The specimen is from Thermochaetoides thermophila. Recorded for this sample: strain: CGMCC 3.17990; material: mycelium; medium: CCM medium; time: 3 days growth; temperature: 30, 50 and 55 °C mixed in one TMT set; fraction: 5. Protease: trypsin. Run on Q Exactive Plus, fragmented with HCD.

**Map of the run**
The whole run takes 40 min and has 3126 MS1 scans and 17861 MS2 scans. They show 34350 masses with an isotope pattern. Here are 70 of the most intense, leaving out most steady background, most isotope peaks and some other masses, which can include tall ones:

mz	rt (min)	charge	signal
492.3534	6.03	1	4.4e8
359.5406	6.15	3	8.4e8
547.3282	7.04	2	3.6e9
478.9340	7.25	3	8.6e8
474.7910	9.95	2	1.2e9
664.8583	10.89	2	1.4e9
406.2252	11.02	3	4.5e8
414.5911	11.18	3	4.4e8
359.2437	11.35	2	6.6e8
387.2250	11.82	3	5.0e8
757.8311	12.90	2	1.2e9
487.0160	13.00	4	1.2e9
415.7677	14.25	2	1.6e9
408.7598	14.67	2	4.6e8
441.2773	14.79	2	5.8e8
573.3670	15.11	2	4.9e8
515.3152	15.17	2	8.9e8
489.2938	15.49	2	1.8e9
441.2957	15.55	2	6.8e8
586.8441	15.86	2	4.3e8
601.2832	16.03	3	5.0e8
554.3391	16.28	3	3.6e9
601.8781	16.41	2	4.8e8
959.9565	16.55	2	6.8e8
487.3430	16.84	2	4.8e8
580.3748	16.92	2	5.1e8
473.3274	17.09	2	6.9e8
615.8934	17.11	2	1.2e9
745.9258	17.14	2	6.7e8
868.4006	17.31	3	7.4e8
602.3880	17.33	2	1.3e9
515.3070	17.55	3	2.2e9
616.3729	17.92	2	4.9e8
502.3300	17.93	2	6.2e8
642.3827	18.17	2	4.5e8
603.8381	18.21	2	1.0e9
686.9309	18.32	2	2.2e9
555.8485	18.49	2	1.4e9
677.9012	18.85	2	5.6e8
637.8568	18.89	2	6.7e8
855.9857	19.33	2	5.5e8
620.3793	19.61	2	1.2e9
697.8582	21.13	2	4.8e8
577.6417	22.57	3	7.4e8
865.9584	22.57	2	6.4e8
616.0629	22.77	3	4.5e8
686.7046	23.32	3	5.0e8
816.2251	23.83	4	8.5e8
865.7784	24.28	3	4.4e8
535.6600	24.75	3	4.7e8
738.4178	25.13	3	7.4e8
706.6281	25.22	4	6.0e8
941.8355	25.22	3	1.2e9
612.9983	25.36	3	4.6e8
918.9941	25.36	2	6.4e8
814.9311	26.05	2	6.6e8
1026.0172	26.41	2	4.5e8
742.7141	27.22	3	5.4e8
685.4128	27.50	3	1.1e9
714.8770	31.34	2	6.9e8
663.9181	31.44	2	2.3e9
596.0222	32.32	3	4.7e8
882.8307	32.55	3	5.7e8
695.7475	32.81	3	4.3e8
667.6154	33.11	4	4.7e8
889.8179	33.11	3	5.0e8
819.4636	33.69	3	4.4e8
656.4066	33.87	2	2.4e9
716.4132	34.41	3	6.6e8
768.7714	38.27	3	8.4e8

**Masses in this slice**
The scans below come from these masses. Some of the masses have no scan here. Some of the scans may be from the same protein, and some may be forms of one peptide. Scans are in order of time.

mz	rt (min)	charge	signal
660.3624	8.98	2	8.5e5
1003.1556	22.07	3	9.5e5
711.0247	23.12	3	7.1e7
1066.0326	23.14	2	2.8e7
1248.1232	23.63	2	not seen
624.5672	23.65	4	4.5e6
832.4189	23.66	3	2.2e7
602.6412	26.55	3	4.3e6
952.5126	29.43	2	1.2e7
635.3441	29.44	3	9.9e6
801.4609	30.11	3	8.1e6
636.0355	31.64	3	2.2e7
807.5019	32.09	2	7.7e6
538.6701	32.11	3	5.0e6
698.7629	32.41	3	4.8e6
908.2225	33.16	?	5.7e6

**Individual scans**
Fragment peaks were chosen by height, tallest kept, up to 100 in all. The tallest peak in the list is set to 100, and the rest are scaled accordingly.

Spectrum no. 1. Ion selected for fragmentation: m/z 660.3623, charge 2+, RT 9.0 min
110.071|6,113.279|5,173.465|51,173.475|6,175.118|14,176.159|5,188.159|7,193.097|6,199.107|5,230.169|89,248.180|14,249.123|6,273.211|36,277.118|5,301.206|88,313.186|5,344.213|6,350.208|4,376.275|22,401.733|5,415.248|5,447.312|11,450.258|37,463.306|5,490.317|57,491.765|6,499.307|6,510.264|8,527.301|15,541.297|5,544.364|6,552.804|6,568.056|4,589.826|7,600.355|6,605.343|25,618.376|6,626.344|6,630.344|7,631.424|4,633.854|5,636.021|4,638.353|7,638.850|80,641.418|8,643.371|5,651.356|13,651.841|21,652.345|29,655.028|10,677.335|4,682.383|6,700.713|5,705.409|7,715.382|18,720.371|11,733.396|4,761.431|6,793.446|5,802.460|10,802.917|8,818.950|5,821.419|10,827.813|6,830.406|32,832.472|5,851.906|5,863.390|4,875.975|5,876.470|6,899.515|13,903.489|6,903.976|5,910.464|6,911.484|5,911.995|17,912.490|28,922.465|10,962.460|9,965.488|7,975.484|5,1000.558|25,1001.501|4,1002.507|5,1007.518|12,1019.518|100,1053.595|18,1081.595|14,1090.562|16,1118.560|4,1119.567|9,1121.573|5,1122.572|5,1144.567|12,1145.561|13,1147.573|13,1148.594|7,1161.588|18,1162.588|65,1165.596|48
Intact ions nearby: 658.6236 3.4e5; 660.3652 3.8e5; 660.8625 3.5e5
Potential peptides:
1) [+229.1629]-APTTDDNK[+229.1629]	99%
Protein: ERT1/acuK family PAS domain-containing protein (CTHT_0001540, G0RZ33, Chaetomium thermophilum)
Ion assignments:
376.275 → y1
490.317 → y2
605.343 → y3
720.371 → y4
821.419 → y5
922.465 → y6
1019.518 → y7
510.264 → y7^2
301.206 → b1
499.307 → b3
600.355 → b4
715.382 → b5
830.406 → b6
1001.501 → y7-18
273.211 → a1
651.356 → precursor-18^2
230.169 → cleaved tag
1002.507 → y7-18+i

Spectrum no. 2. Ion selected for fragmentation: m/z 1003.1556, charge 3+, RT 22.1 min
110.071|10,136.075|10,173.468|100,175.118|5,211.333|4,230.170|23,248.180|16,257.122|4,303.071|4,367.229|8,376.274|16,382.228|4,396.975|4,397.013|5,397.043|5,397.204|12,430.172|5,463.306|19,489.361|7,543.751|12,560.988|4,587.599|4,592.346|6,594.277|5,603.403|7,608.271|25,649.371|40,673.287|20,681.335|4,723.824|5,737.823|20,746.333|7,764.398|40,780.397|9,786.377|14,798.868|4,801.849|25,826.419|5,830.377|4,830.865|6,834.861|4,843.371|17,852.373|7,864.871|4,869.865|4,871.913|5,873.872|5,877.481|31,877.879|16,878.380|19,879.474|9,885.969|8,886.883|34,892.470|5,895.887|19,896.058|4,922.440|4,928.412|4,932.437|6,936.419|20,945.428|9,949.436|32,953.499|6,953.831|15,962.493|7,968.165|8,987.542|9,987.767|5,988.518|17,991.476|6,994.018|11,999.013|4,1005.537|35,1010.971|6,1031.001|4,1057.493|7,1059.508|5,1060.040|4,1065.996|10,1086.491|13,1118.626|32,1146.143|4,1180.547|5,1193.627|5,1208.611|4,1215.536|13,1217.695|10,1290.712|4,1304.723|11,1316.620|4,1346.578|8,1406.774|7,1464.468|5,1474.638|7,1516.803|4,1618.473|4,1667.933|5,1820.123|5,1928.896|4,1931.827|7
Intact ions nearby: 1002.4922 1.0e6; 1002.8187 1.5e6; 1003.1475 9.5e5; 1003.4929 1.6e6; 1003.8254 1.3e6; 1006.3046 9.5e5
Potential peptides:
1) TREGNDLYHEMQQTSVIQLDGESK[+229.1629]	99%
Protein: ATP synthase subunit beta (CTHT_0006240, G0RYC9, Chaetomium thermophilum)
Ion assignments:
376.274 → y1
463.306 → y2
592.346 → y3
649.371 → y4
764.398 → y5
877.481 → y6
1005.537 → y7
1118.626 → y8
1217.695 → y9
1304.723 → y10
673.287 → b6
786.377 → b7
949.436 → b8
1086.491 → b9
543.751 → b9^2
1215.536 → b10
608.271 → b10^2
1346.578 → b11
1474.638 → b12
737.823 → b12^2
801.849 → b13^2
852.373 → b14^2
895.887 → b15^2
945.428 → b16^2
1065.996 → b18^2
987.542 → y7-18
988.518 → y7-17
1516.803 → y12-17
843.371 → b14-18^2
886.883 → b15-18^2
936.419 → b16-18^2
1057.493 → b18-17^2
257.122 → int QQ
430.172 → int YHE
110.071 → Imm-H
136.075 → Imm-Y
230.170 → cleaved tag

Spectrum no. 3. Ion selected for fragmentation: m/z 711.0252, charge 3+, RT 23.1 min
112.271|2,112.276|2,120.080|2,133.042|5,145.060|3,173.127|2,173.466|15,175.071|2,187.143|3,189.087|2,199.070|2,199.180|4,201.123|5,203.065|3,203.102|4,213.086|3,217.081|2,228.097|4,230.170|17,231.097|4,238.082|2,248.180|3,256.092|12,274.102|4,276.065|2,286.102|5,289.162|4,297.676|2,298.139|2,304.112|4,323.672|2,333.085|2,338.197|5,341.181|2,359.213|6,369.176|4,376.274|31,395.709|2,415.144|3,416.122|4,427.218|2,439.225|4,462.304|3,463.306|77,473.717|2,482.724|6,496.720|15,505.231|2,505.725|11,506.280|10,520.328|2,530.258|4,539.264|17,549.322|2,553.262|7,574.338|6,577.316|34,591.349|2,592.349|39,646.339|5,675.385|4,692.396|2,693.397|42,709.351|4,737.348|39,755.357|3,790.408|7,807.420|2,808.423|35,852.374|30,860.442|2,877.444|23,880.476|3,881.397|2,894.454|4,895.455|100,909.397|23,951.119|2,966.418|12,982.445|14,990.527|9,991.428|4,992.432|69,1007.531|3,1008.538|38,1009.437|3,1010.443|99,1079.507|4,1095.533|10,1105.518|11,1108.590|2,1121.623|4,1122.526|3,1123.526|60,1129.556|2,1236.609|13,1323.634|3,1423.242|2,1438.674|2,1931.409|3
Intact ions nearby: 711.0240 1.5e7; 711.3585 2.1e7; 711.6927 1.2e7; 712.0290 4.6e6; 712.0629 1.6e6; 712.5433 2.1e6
Potential peptides:
1) [+229.1629]-EFAC[+57.0215]N[+0.9840]GTIISDTESK[+229.1629]	99%
Protein: SUI1 domain-containing protein (CTHT_0011990, G0S115, Chaetomium thermophilum)
Ion assignments:
376.274 → y1
463.306 → y2
592.349 → y3
693.397 → y4
808.423 → y5
895.455 → y6
1008.538 → y7
1121.623 → y8
359.213 → b1
506.280 → b2
577.316 → b3
737.348 → b4
852.374 → b5
909.397 → b6
1010.443 → b7
1123.526 → b8
1236.609 → b9
1323.634 → b10
1438.674 → b11
574.338 → y3-18
675.385 → y4-18
338.197 → y4-18^2
790.408 → y5-18
395.709 → y5-18^2
877.444 → y6-18
439.225 → y6-18^2
990.527 → y7-18
992.432 → b7-18
1105.518 → b8-18
549.322 → a3
709.351 → a4
881.397 → a6
982.445 → a7
1095.533 → a8
173.127 → int IS-28
175.071 → int SD-28
189.087 → int DT-28
199.070 → int DT-18
201.123 → int IS
203.065 → int SD
203.102 → int TE-28
213.086 → int TE-18
217.081 → int DT
231.097 → int TE
256.092 → int N[+0.9840]GT-18
274.102 → int N[+0.9840]GT
276.065 → int C[+57.0215]N[+0.9840]
286.102 → int SDT-18
304.112 → int SDT
333.085 → int C[+57.0215]N[+0.9840]G
120.080 → Imm-F
133.042 → Imm-C(cam)
230.170 → cleaved tag

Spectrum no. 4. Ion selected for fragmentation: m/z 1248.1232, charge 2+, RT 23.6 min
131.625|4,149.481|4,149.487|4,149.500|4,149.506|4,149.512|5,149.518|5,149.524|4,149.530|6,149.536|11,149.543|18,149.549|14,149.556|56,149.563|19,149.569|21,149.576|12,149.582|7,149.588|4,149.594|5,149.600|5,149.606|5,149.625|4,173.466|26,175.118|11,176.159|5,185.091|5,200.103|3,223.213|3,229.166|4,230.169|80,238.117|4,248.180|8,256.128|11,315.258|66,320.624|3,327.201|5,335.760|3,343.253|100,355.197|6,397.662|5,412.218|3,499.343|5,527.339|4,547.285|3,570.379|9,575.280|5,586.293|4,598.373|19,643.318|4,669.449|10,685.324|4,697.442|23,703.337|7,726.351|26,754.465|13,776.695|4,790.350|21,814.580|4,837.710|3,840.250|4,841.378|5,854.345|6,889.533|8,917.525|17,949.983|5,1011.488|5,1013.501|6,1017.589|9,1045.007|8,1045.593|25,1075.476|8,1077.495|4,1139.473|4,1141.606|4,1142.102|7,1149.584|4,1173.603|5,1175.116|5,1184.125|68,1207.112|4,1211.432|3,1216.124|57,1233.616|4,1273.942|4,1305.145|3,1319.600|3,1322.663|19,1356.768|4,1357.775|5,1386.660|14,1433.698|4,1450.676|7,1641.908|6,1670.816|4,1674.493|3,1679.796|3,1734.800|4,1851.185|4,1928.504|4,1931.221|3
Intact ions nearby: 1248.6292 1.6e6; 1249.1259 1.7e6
Potential peptides:
1) [+229.1629]-IPSAVGYQPTLAVDM[+15.9949]GAM[+15.9949]QER	99%
Protein: ATP synthase subunit beta (CTHT_0006240, G0RYC9, Chaetomium thermophilum)
Ion assignments:
175.118 → y1
854.345 → y7
1139.473 → y10
1450.676 → y13
343.253 → b1
527.339 → b3
598.373 → b4
697.442 → b5
754.465 → b6
917.525 → b7
1045.593 → b8
1356.768 → b11
1641.908 → b14
586.293 → y5-64
790.350 → y7-64
1075.476 → y10-64
1386.660 → y13-64
1734.800 → y16-64
315.258 → a1
499.343 → a3
570.379 → a4
669.449 → a5
889.533 → a7
1017.589 → a8
1216.124 → precursor-64^2
238.117 → int PSA-18
256.128 → int PSA
355.197 → int PSAV
412.218 → int PSAVG
575.280 → int PSAVGY
230.169 → cleaved tag
1357.775 → b11+i

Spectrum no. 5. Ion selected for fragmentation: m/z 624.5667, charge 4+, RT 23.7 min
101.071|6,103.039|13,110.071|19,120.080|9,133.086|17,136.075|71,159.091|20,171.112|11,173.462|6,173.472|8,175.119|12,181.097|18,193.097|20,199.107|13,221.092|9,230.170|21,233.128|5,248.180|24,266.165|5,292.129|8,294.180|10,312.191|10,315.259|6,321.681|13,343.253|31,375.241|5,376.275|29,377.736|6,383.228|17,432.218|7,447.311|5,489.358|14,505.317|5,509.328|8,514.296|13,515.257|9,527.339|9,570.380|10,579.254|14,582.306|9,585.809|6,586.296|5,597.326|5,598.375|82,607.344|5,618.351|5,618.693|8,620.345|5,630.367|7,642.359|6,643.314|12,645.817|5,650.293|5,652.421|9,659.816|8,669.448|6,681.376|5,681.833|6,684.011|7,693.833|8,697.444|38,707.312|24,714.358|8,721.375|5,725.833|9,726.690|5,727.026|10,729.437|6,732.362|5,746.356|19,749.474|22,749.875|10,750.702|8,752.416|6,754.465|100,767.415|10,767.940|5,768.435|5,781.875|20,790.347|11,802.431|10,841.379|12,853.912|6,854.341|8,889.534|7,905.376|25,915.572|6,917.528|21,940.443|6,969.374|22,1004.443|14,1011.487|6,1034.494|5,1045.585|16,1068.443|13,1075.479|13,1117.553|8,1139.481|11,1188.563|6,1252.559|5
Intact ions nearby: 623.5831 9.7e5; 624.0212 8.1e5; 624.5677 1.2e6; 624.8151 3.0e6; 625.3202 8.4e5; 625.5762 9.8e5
The same neutral mass as scan 4, at another charge and at about the same time. Recurring here: that scan's b4, b5, b6, b7, b8, y1, y7 and y10.
Potential peptides:
1) [+229.1629]-IPSAVGYQPTLAVDM[+15.9949]GAM[+15.9949]QER	99%
Protein: ATP synthase subunit beta (CTHT_0006240, G0RYC9, Chaetomium thermophilum)
Ion assignments:
175.119 → y1
432.218 → y3
579.254 → y4
650.293 → y5
707.312 → y6
854.341 → y7
969.374 → y8
1068.443 → y9
1139.481 → y10
1252.559 → y11
725.833 → y13^2
343.253 → b1
527.339 → b3
598.375 → b4
697.444 → b5
754.465 → b6
917.528 → b7
1045.585 → b8
515.257 → y4-64
586.296 → y5-64
643.314 → y6-64
790.347 → y7-64
905.376 → y8-64
1004.443 → y9-64
1075.479 → y10-64
1188.563 → y11-64
693.833 → y13-64^2
940.443 → y17-18^2
509.328 → b3-18
315.259 → a1
570.380 → a4
669.448 → a5
889.534 → a7
171.112 → int AV
181.097 → int PT-18
193.097 → int GY-28
199.107 → int PT
221.092 → int GY
292.129 → int YQ
294.180 → int PTL-18
312.191 → int PTL
383.228 → int PTLA
597.326 → int PTLAVD
101.071 → Imm-Q
136.075 → Imm-Y
230.170 → cleaved tag

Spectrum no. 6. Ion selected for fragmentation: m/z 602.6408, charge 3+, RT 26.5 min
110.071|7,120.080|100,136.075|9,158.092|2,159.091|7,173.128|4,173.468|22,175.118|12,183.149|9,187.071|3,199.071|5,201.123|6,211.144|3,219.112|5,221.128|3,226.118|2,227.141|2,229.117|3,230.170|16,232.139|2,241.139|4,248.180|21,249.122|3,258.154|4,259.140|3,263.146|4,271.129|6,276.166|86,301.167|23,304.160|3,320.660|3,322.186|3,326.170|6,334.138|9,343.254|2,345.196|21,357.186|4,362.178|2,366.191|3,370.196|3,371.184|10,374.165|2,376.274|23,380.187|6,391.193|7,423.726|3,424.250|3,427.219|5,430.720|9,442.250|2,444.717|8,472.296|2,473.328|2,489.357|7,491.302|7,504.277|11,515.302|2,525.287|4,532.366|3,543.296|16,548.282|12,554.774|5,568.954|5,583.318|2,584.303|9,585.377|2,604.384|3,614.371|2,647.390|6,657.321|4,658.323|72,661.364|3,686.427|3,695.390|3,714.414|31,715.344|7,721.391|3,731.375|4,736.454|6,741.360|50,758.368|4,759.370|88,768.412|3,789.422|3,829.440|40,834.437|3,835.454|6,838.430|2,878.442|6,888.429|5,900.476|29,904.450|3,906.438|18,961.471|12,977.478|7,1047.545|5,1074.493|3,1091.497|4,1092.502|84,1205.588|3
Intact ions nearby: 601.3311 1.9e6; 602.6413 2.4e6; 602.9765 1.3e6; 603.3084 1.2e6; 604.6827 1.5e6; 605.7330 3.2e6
Potential peptides: unknown

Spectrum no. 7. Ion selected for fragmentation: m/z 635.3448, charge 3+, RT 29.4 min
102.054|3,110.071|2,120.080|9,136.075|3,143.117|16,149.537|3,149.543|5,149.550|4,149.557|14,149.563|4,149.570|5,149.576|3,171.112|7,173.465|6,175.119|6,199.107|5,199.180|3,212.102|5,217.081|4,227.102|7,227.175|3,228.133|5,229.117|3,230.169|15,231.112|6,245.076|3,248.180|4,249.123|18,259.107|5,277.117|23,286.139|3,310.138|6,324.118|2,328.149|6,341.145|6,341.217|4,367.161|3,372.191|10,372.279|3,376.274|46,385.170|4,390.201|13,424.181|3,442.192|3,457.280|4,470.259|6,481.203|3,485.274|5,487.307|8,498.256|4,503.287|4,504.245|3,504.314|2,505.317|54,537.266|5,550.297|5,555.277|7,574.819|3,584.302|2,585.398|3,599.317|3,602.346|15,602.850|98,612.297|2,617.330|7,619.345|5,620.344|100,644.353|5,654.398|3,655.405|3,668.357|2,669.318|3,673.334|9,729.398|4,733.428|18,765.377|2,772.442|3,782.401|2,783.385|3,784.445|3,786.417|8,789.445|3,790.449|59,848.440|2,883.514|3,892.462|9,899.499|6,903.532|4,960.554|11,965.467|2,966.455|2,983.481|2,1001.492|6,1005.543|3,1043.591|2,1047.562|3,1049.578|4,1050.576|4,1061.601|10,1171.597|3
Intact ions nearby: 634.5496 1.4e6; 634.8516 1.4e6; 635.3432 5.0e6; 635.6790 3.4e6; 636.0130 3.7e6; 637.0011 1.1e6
Potential peptides:
1) EFLINPETGLGLDEK[+229.1629]	99%
Protein: SUI1 domain-containing protein (CTHT_0011990, G0S115, Chaetomium thermophilum)
Ion assignments:
376.274 → y1
505.317 → y2
620.344 → y3
733.428 → y4
790.449 → y5
903.532 → y6
960.554 → y7
1061.601 → y8
644.353 → y10^2
277.117 → b2
390.201 → b3
503.287 → b4
617.330 → b5
1001.492 → b9
1171.597 → b11
487.307 → y2-18
772.442 → y5-18
1043.591 → y8-18
259.107 → b2-18
372.191 → b3-18
485.274 → b4-18
599.317 → b5-18
983.481 → b9-18
102.054 → a1
249.123 → a2
143.117 → int GL-28
171.112 → int GL
199.107 → int PE-28
199.180 → int LI-28
212.102 → int NP
217.081 → int DE-28
227.102 → int PE
227.175 → int LI
228.133 → int IN
229.117 → int LD
245.076 → int DE
286.139 → int GLD
310.138 → int PET-18
328.149 → int PET
341.145 → int NPE
341.217 → int LIN
385.170 → int PETG
442.192 → int NPET
498.256 → int PETGL
555.277 → int PETGLG
120.080 → Imm-F
230.169 → cleaved tag

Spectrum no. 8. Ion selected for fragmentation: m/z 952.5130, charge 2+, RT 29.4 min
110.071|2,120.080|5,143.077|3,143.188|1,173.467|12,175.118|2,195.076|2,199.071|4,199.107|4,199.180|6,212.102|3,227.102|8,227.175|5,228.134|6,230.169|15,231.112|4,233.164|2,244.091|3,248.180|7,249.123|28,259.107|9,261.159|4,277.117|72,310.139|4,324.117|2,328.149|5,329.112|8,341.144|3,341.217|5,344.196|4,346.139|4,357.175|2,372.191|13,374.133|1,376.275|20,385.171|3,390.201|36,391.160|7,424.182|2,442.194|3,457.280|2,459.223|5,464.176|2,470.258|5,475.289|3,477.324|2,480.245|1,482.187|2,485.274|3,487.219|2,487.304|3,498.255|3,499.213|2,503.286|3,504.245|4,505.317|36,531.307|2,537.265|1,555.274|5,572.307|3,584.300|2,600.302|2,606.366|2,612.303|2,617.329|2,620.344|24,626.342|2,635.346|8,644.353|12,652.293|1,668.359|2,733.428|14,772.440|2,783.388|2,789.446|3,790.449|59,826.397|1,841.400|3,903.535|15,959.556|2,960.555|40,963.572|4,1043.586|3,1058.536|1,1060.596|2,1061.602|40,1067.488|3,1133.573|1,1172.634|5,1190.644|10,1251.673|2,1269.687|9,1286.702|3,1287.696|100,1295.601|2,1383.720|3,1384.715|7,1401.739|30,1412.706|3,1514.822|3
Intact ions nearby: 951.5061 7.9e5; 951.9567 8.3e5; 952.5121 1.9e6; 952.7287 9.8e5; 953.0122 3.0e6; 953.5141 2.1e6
The same neutral mass as scan 7, in a different charge state and at about the same time. The peaks in common include that scan's y2, y3, y4, y5, y6, y7, y8 and y10^2.
Potential peptides:
1) EFLINPETGLGLDEK[+229.1629]	99%
Protein: SUI1 domain-containing protein (CTHT_0011990, G0S115, Chaetomium thermophilum)
Ion assignments:
376.275 → y1
505.317 → y2
620.344 → y3
733.428 → y4
790.449 → y5
903.535 → y6
960.555 → y7
1061.602 → y8
531.307 → y8^2
1190.644 → y9
1287.696 → y10
644.353 → y10^2
1401.739 → y11
1514.822 → y12
277.117 → b2
390.201 → b3
503.286 → b4
617.329 → b5
487.304 → y2-18
772.440 → y5-18
1043.586 → y8-18
1172.634 → y9-18
1269.687 → y10-18
635.346 → y10-18^2
1383.720 → y11-18
1384.715 → y11-17
259.107 → b2-18
372.191 → b3-18
485.274 → b4-18
600.302 → b5-17
826.397 → b7-17
249.123 → a2
475.289 → a4
199.107 → int PE-28
199.180 → int LI-28
212.102 → int NP
227.102 → int PE
227.175 → int LI
228.134 → int IN
233.164 → int FL-28
261.159 → int FL
310.139 → int PET-18
328.149 → int PET
341.144 → int NPE
341.217 → int LIN
385.171 → int PETG
442.194 → int NPET
498.255 → int PETGL
555.274 → int PETGLG
120.080 → Imm-F
230.169 → cleaved tag

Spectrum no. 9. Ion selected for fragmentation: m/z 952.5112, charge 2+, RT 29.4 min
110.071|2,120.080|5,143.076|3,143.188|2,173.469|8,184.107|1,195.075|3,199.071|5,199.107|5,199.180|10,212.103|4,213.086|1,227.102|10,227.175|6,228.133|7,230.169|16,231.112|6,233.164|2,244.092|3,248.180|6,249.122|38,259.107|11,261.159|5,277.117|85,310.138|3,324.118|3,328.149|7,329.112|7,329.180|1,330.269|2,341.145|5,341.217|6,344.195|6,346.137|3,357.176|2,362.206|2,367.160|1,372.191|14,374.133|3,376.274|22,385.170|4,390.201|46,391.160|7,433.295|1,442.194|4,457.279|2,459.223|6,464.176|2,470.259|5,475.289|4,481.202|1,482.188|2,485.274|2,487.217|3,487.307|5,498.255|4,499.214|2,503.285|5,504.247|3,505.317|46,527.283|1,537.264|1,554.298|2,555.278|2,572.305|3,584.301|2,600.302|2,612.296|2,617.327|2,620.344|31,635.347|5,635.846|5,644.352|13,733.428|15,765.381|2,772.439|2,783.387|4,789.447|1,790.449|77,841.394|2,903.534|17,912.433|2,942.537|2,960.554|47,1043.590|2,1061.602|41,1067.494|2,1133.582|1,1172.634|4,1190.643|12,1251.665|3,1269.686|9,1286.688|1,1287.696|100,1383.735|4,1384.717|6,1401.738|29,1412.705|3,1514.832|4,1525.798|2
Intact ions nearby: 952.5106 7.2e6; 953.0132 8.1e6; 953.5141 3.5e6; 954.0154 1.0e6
Same precursor as scan 8 and at about the same time. Shared peaks include scan 8's y6, y7, y8, y9, y10, y10^2, y11 and y12.
Potential peptides:
1) EFLINPETGLGLDEK[+229.1629]	99%
Protein: SUI1 domain-containing protein (CTHT_0011990, G0S115, Chaetomium thermophilum)
Ion assignments:
376.274 → y1
505.317 → y2
620.344 → y3
733.428 → y4
790.449 → y5
903.534 → y6
960.554 → y7
1061.602 → y8
1190.643 → y9
1287.696 → y10
644.352 → y10^2
1401.738 → y11
1514.832 → y12
277.117 → b2
390.201 → b3
503.285 → b4
617.327 → b5
487.307 → y2-18
772.439 → y5-18
942.537 → y7-18
1043.590 → y8-18
1172.634 → y9-18
1269.686 → y10-18
635.347 → y10-18^2
1383.735 → y11-18
1384.717 → y11-17
259.107 → b2-18
372.191 → b3-18
485.274 → b4-18
600.302 → b5-17
249.122 → a2
362.206 → a3
475.289 → a4
184.107 → int NP-28
199.107 → int PE-28
199.180 → int LI-28
212.103 → int NP
227.102 → int PE
227.175 → int LI
228.133 → int IN
233.164 → int FL-28
261.159 → int FL
310.138 → int PET-18
328.149 → int PET
329.180 → int TGLG
341.145 → int NPE
341.217 → int LIN
385.170 → int PETG
442.194 → int NPET
498.255 → int PETGL
555.278 → int PETGLG
120.080 → Imm-F
230.169 → cleaved tag
635.846 → y10-18^2+i

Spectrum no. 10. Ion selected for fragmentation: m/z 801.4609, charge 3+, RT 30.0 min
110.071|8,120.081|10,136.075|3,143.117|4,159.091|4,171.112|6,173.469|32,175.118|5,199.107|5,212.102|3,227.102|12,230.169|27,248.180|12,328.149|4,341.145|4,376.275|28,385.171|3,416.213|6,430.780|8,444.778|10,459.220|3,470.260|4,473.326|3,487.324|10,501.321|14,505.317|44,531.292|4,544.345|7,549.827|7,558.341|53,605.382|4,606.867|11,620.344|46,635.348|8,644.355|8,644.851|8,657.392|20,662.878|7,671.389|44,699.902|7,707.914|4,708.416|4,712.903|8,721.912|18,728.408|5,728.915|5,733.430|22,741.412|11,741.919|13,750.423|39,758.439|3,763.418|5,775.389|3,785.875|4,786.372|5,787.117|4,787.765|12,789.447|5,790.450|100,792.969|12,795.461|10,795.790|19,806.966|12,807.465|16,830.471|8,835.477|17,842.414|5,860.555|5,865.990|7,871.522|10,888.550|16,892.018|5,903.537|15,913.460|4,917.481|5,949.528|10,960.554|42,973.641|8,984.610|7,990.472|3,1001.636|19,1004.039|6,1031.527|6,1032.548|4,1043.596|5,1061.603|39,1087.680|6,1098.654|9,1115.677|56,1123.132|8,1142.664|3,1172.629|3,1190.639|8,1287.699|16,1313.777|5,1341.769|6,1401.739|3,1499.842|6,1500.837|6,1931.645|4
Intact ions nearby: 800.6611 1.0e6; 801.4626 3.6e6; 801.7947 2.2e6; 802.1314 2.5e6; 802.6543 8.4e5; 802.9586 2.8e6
Against scan 7, the neutral mass is about 498.35 Da heavier. The peaks in common include that scan's y2, y3, y4, y5, y6, y7, y8 and y10^2. Moved by the same mass: scan 7's b3 to 888.550 (b5 here), b4 to 1001.636 (b6 here), b5 to 1115.677 (b7 here), b9 to 1499.842 (b11 here).
Potential peptides:
1) [+229.1629]-IREFLINPETGLGLDEK[+229.1629]	99%
Protein: SUI1 domain-containing protein (CTHT_0011990, G0S115, Chaetomium thermophilum)
Ion assignments:
376.275 → y1
505.317 → y2
620.344 → y3
733.430 → y4
790.450 → y5
903.537 → y6
960.554 → y7
1061.603 → y8
1190.639 → y9
1287.699 → y10
644.355 → y10^2
1401.739 → y11
888.550 → b5
444.778 → b5^2
1001.636 → b6
501.321 → b6^2
1115.677 → b7
558.341 → b7^2
606.867 → b8^2
1341.769 → b9
671.389 → b9^2
721.912 → b10^2
1499.842 → b11
750.423 → b11^2
806.966 → b12^2
835.477 → b13^2
892.018 → b14^2
949.528 → b15^2
1043.596 → y8-18
1172.629 → y9-18
635.348 → y10-18^2
758.439 → b4-17
871.522 → b5-17
984.610 → b6-17
1098.654 → b7-17
549.827 → b7-17^2
662.878 → b9-17^2
712.903 → b10-18^2
741.412 → b11-18^2
860.555 → a5
973.641 → a6
1087.680 → a7
1313.777 → a9
795.461 → precursor-18^3
795.790 → precursor-17^3
143.117 → int GL-28
171.112 → int GL
199.107 → int PE-28
212.102 → int NP
227.102 → int PE
328.149 → int PET
341.145 → int NPE
385.171 → int PETG
120.081 → Imm-F
230.169 → cleaved tag
644.851 → y10^2+i
741.919 → b11-18^2+i
807.465 → b12^2+i
1500.837 → b11+i

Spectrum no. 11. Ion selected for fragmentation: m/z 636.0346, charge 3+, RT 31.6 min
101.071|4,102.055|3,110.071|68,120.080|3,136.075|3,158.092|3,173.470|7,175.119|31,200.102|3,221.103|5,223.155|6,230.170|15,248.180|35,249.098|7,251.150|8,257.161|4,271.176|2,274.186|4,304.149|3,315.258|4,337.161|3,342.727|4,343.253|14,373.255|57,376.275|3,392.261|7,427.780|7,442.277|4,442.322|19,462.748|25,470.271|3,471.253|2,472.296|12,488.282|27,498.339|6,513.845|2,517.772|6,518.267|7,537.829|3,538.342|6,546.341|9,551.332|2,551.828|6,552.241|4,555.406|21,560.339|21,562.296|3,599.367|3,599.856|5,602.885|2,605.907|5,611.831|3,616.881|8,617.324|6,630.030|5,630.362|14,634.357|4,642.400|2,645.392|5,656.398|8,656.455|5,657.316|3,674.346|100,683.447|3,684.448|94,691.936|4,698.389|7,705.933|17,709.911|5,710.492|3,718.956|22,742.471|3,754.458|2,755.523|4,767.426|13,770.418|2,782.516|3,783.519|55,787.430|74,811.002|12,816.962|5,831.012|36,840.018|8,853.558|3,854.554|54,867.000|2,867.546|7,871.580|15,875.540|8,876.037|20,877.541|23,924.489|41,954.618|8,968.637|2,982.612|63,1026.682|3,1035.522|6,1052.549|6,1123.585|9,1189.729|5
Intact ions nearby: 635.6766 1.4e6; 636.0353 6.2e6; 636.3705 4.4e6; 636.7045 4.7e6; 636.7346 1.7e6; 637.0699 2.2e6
Potential peptides:
1) [+229.1629]-LVLEVAQHLGEN[+0.9840]VVR	99%
Protein: ATP synthase subunit beta (CTHT_0006240, G0RYC9, Chaetomium thermophilum)
Ion assignments:
175.119 → y1
274.186 → y2
373.255 → y3
488.282 → y4
617.324 → y5
674.346 → y6
787.430 → y7
924.489 → y8
462.748 → y8^2
1052.549 → y9
1123.585 → y10
562.296 → y10^2
611.831 → y11^2
343.253 → b1
442.322 → b2
555.406 → b3
684.448 → b4
783.519 → b5
854.554 → b6
982.612 → b7
560.339 → b8^2
616.881 → b9^2
645.392 → b10^2
709.911 → b11^2
767.426 → b12^2
816.962 → b13^2
158.092 → y1-17
257.161 → y2-17
470.271 → y4-18
471.253 → y4-17
657.316 → y6-17
1035.522 → y9-17
517.772 → y9-18^2
518.267 → y9-17^2
551.332 → b8-18^2
551.828 → b8-17^2
315.258 → a1
656.455 → a4
755.523 → a5
954.618 → a7
630.030 → precursor-18^3
630.362 → precursor-17^3
200.102 → int AQ
223.155 → int HL-28
251.150 → int HL
337.161 → int AQH
101.071 → Imm-Q
102.055 → Imm-E
110.071 → Imm-H
230.170 → cleaved tag

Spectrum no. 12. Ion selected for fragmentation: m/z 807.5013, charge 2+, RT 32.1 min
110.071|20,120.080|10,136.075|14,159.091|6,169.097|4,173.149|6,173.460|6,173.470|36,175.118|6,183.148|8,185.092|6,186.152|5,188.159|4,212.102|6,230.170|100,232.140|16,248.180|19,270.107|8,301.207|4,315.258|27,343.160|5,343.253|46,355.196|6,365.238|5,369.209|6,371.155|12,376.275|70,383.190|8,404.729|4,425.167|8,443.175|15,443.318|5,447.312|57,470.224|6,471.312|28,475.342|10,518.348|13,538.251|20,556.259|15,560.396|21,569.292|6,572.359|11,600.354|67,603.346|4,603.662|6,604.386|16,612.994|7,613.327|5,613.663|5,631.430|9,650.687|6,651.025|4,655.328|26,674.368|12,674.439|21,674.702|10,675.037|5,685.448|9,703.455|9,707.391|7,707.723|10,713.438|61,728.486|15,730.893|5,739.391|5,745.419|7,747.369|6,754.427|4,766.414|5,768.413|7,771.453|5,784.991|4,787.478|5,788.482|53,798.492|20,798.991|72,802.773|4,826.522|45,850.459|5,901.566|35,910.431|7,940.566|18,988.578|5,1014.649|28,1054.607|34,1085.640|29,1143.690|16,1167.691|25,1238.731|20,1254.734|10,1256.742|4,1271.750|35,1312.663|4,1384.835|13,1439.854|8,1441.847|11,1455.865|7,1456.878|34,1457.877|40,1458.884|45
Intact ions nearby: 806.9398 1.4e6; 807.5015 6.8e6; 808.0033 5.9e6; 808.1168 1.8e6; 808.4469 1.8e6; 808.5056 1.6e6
Potential peptides:
1) [+229.1629]-IQELINNIAK[+229.1629]	99%
Protein: ATP synthase subunit beta (CTHT_0006240, G0RYC9, Chaetomium thermophilum)
Ion assignments:
376.275 → y1
447.312 → y2
560.396 → y3
674.439 → y4
788.482 → y5
901.566 → y6
1014.649 → y7
1143.690 → y8
1271.750 → y9
343.253 → b1
471.312 → b2
600.354 → b3
713.438 → b4
826.522 → b5
940.566 → b6
1054.607 → b7
1167.691 → b8
1238.731 → b9
771.453 → y5-17
1254.734 → y9-17
315.258 → a1
443.318 → a2
685.448 → a4
798.492 → precursor-18^2
798.991 → precursor-17^2
230.170 → cleaved tag

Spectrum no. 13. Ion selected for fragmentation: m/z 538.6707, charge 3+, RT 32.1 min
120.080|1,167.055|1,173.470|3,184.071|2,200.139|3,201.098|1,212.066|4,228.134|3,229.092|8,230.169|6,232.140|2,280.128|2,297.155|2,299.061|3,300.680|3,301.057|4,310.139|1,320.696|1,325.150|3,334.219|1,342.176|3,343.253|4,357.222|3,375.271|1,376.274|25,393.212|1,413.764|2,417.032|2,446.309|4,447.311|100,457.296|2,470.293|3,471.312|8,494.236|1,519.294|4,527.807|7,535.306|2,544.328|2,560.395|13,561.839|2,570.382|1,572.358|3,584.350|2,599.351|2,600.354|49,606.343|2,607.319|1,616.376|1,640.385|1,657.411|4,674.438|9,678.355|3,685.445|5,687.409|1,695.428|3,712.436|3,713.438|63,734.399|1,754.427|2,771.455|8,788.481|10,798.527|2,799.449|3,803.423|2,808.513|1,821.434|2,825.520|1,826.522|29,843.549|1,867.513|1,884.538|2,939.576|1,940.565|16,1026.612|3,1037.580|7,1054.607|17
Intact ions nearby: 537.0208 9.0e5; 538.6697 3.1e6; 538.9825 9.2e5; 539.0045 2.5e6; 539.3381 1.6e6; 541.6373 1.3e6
Same neutral mass as scan 12, at another charge and at about the same time. Recurring here: scan 12's b5, b6, b7, y1, y2, y3, y4 and y5.
Potential peptides:
1) [+229.1629]-IQELINNIAK[+229.1629]	99%
Protein: ATP synthase subunit beta (CTHT_0006240, G0RYC9, Chaetomium thermophilum)
Ion assignments:
376.274 → y1
447.311 → y2
560.395 → y3
674.438 → y4
788.481 → y5
343.253 → b1
471.312 → b2
600.354 → b3
713.438 → b4
826.522 → b5
940.565 → b6
1054.607 → b7
657.411 → y4-17
771.455 → y5-17
884.538 → y6-17
695.428 → b4-18
808.513 → b5-18
1037.580 → b7-17
685.445 → a4
798.527 → a5
1026.612 → a7
200.139 → int IN-28
201.098 → int NN-28
228.134 → int IN
229.092 → int NN
342.176 → int INN
230.169 → cleaved tag

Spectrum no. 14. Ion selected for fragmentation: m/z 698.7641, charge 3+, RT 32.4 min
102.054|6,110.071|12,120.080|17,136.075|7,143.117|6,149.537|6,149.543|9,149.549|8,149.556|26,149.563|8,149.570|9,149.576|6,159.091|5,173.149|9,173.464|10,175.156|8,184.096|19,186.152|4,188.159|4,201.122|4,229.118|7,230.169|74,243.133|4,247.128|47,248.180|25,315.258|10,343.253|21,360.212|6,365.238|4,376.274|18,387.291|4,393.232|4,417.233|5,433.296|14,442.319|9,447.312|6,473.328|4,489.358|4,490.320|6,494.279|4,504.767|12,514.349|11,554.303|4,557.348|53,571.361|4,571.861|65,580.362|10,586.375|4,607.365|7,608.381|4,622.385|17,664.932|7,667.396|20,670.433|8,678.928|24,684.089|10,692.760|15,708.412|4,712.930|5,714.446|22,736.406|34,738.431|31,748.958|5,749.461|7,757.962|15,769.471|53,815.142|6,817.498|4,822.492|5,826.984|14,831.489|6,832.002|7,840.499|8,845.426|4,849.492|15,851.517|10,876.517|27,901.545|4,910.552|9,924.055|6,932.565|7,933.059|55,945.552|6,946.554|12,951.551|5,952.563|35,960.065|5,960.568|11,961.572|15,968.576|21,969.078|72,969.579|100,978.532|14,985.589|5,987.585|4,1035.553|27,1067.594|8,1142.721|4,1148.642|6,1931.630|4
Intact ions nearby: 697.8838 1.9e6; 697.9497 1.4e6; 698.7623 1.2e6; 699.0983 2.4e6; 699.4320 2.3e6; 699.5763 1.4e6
Potential peptides: no peptide assigned

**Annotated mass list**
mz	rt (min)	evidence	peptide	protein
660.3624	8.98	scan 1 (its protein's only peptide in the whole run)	[+229.1629]-APTTDDNK[+229.1629]	ERT1/acuK family PAS domain-containing protein (G0RZ33) (rests on one peptide)
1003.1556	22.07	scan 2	TREGNDLYHEMQQTSVIQLDGESK[+229.1629]	ATP synthase subunit beta (G0RYC9)
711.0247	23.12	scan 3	[+229.1629]-EFAC[+57.0215]N[+0.9840]GTIISDTESK[+229.1629]	SUI1 domain-containing protein (G0S115)
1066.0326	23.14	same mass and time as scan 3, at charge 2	[+229.1629]-EFAC[+57.0215]N[+0.9840]GTIISDTESK[+229.1629]	SUI1 domain-containing protein (G0S115)
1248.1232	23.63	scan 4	[+229.1629]-IPSAVGYQPTLAVDM[+15.9949]GAM[+15.9949]QER	ATP synthase subunit beta (G0RYC9)
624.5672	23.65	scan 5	[+229.1629]-IPSAVGYQPTLAVDM[+15.9949]GAM[+15.9949]QER	ATP synthase subunit beta (G0RYC9)
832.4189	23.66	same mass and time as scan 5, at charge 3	[+229.1629]-IPSAVGYQPTLAVDM[+15.9949]GAM[+15.9949]QER	ATP synthase subunit beta (G0RYC9)
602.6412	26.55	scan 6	unknown	-
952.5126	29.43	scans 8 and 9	EFLINPETGLGLDEK[+229.1629]	SUI1 domain-containing protein (G0S115)
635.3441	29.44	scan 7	EFLINPETGLGLDEK[+229.1629]	SUI1 domain-containing protein (G0S115)
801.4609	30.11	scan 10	[+229.1629]-IREFLINPETGLGLDEK[+229.1629]	SUI1 domain-containing protein (G0S115)
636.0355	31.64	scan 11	[+229.1629]-LVLEVAQHLGEN[+0.9840]VVR	ATP synthase subunit beta (G0RYC9)
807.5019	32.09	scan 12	[+229.1629]-IQELINNIAK[+229.1629]	ATP synthase subunit beta (G0RYC9)
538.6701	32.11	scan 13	[+229.1629]-IQELINNIAK[+229.1629]	ATP synthase subunit beta (G0RYC9)
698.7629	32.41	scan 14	unknown	-
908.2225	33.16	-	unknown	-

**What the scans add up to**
- Scans 2, 4, 5, 11, 12 and 13: 4 peptides of ATP synthase subunit beta (CTHT_0006240, G0RYC9, Chaetomium thermophilum). These scans cover residues 88-102, 209-218, 233-256 and 317-337 of its 524 residues.
- Scans 3, 7, 8, 9 and 10: 3 peptides of SUI1 domain-containing protein (CTHT_0011990, G0S115, Chaetomium thermophilum). These scans cover residues 68-82 and 98-114 of its 121 residues.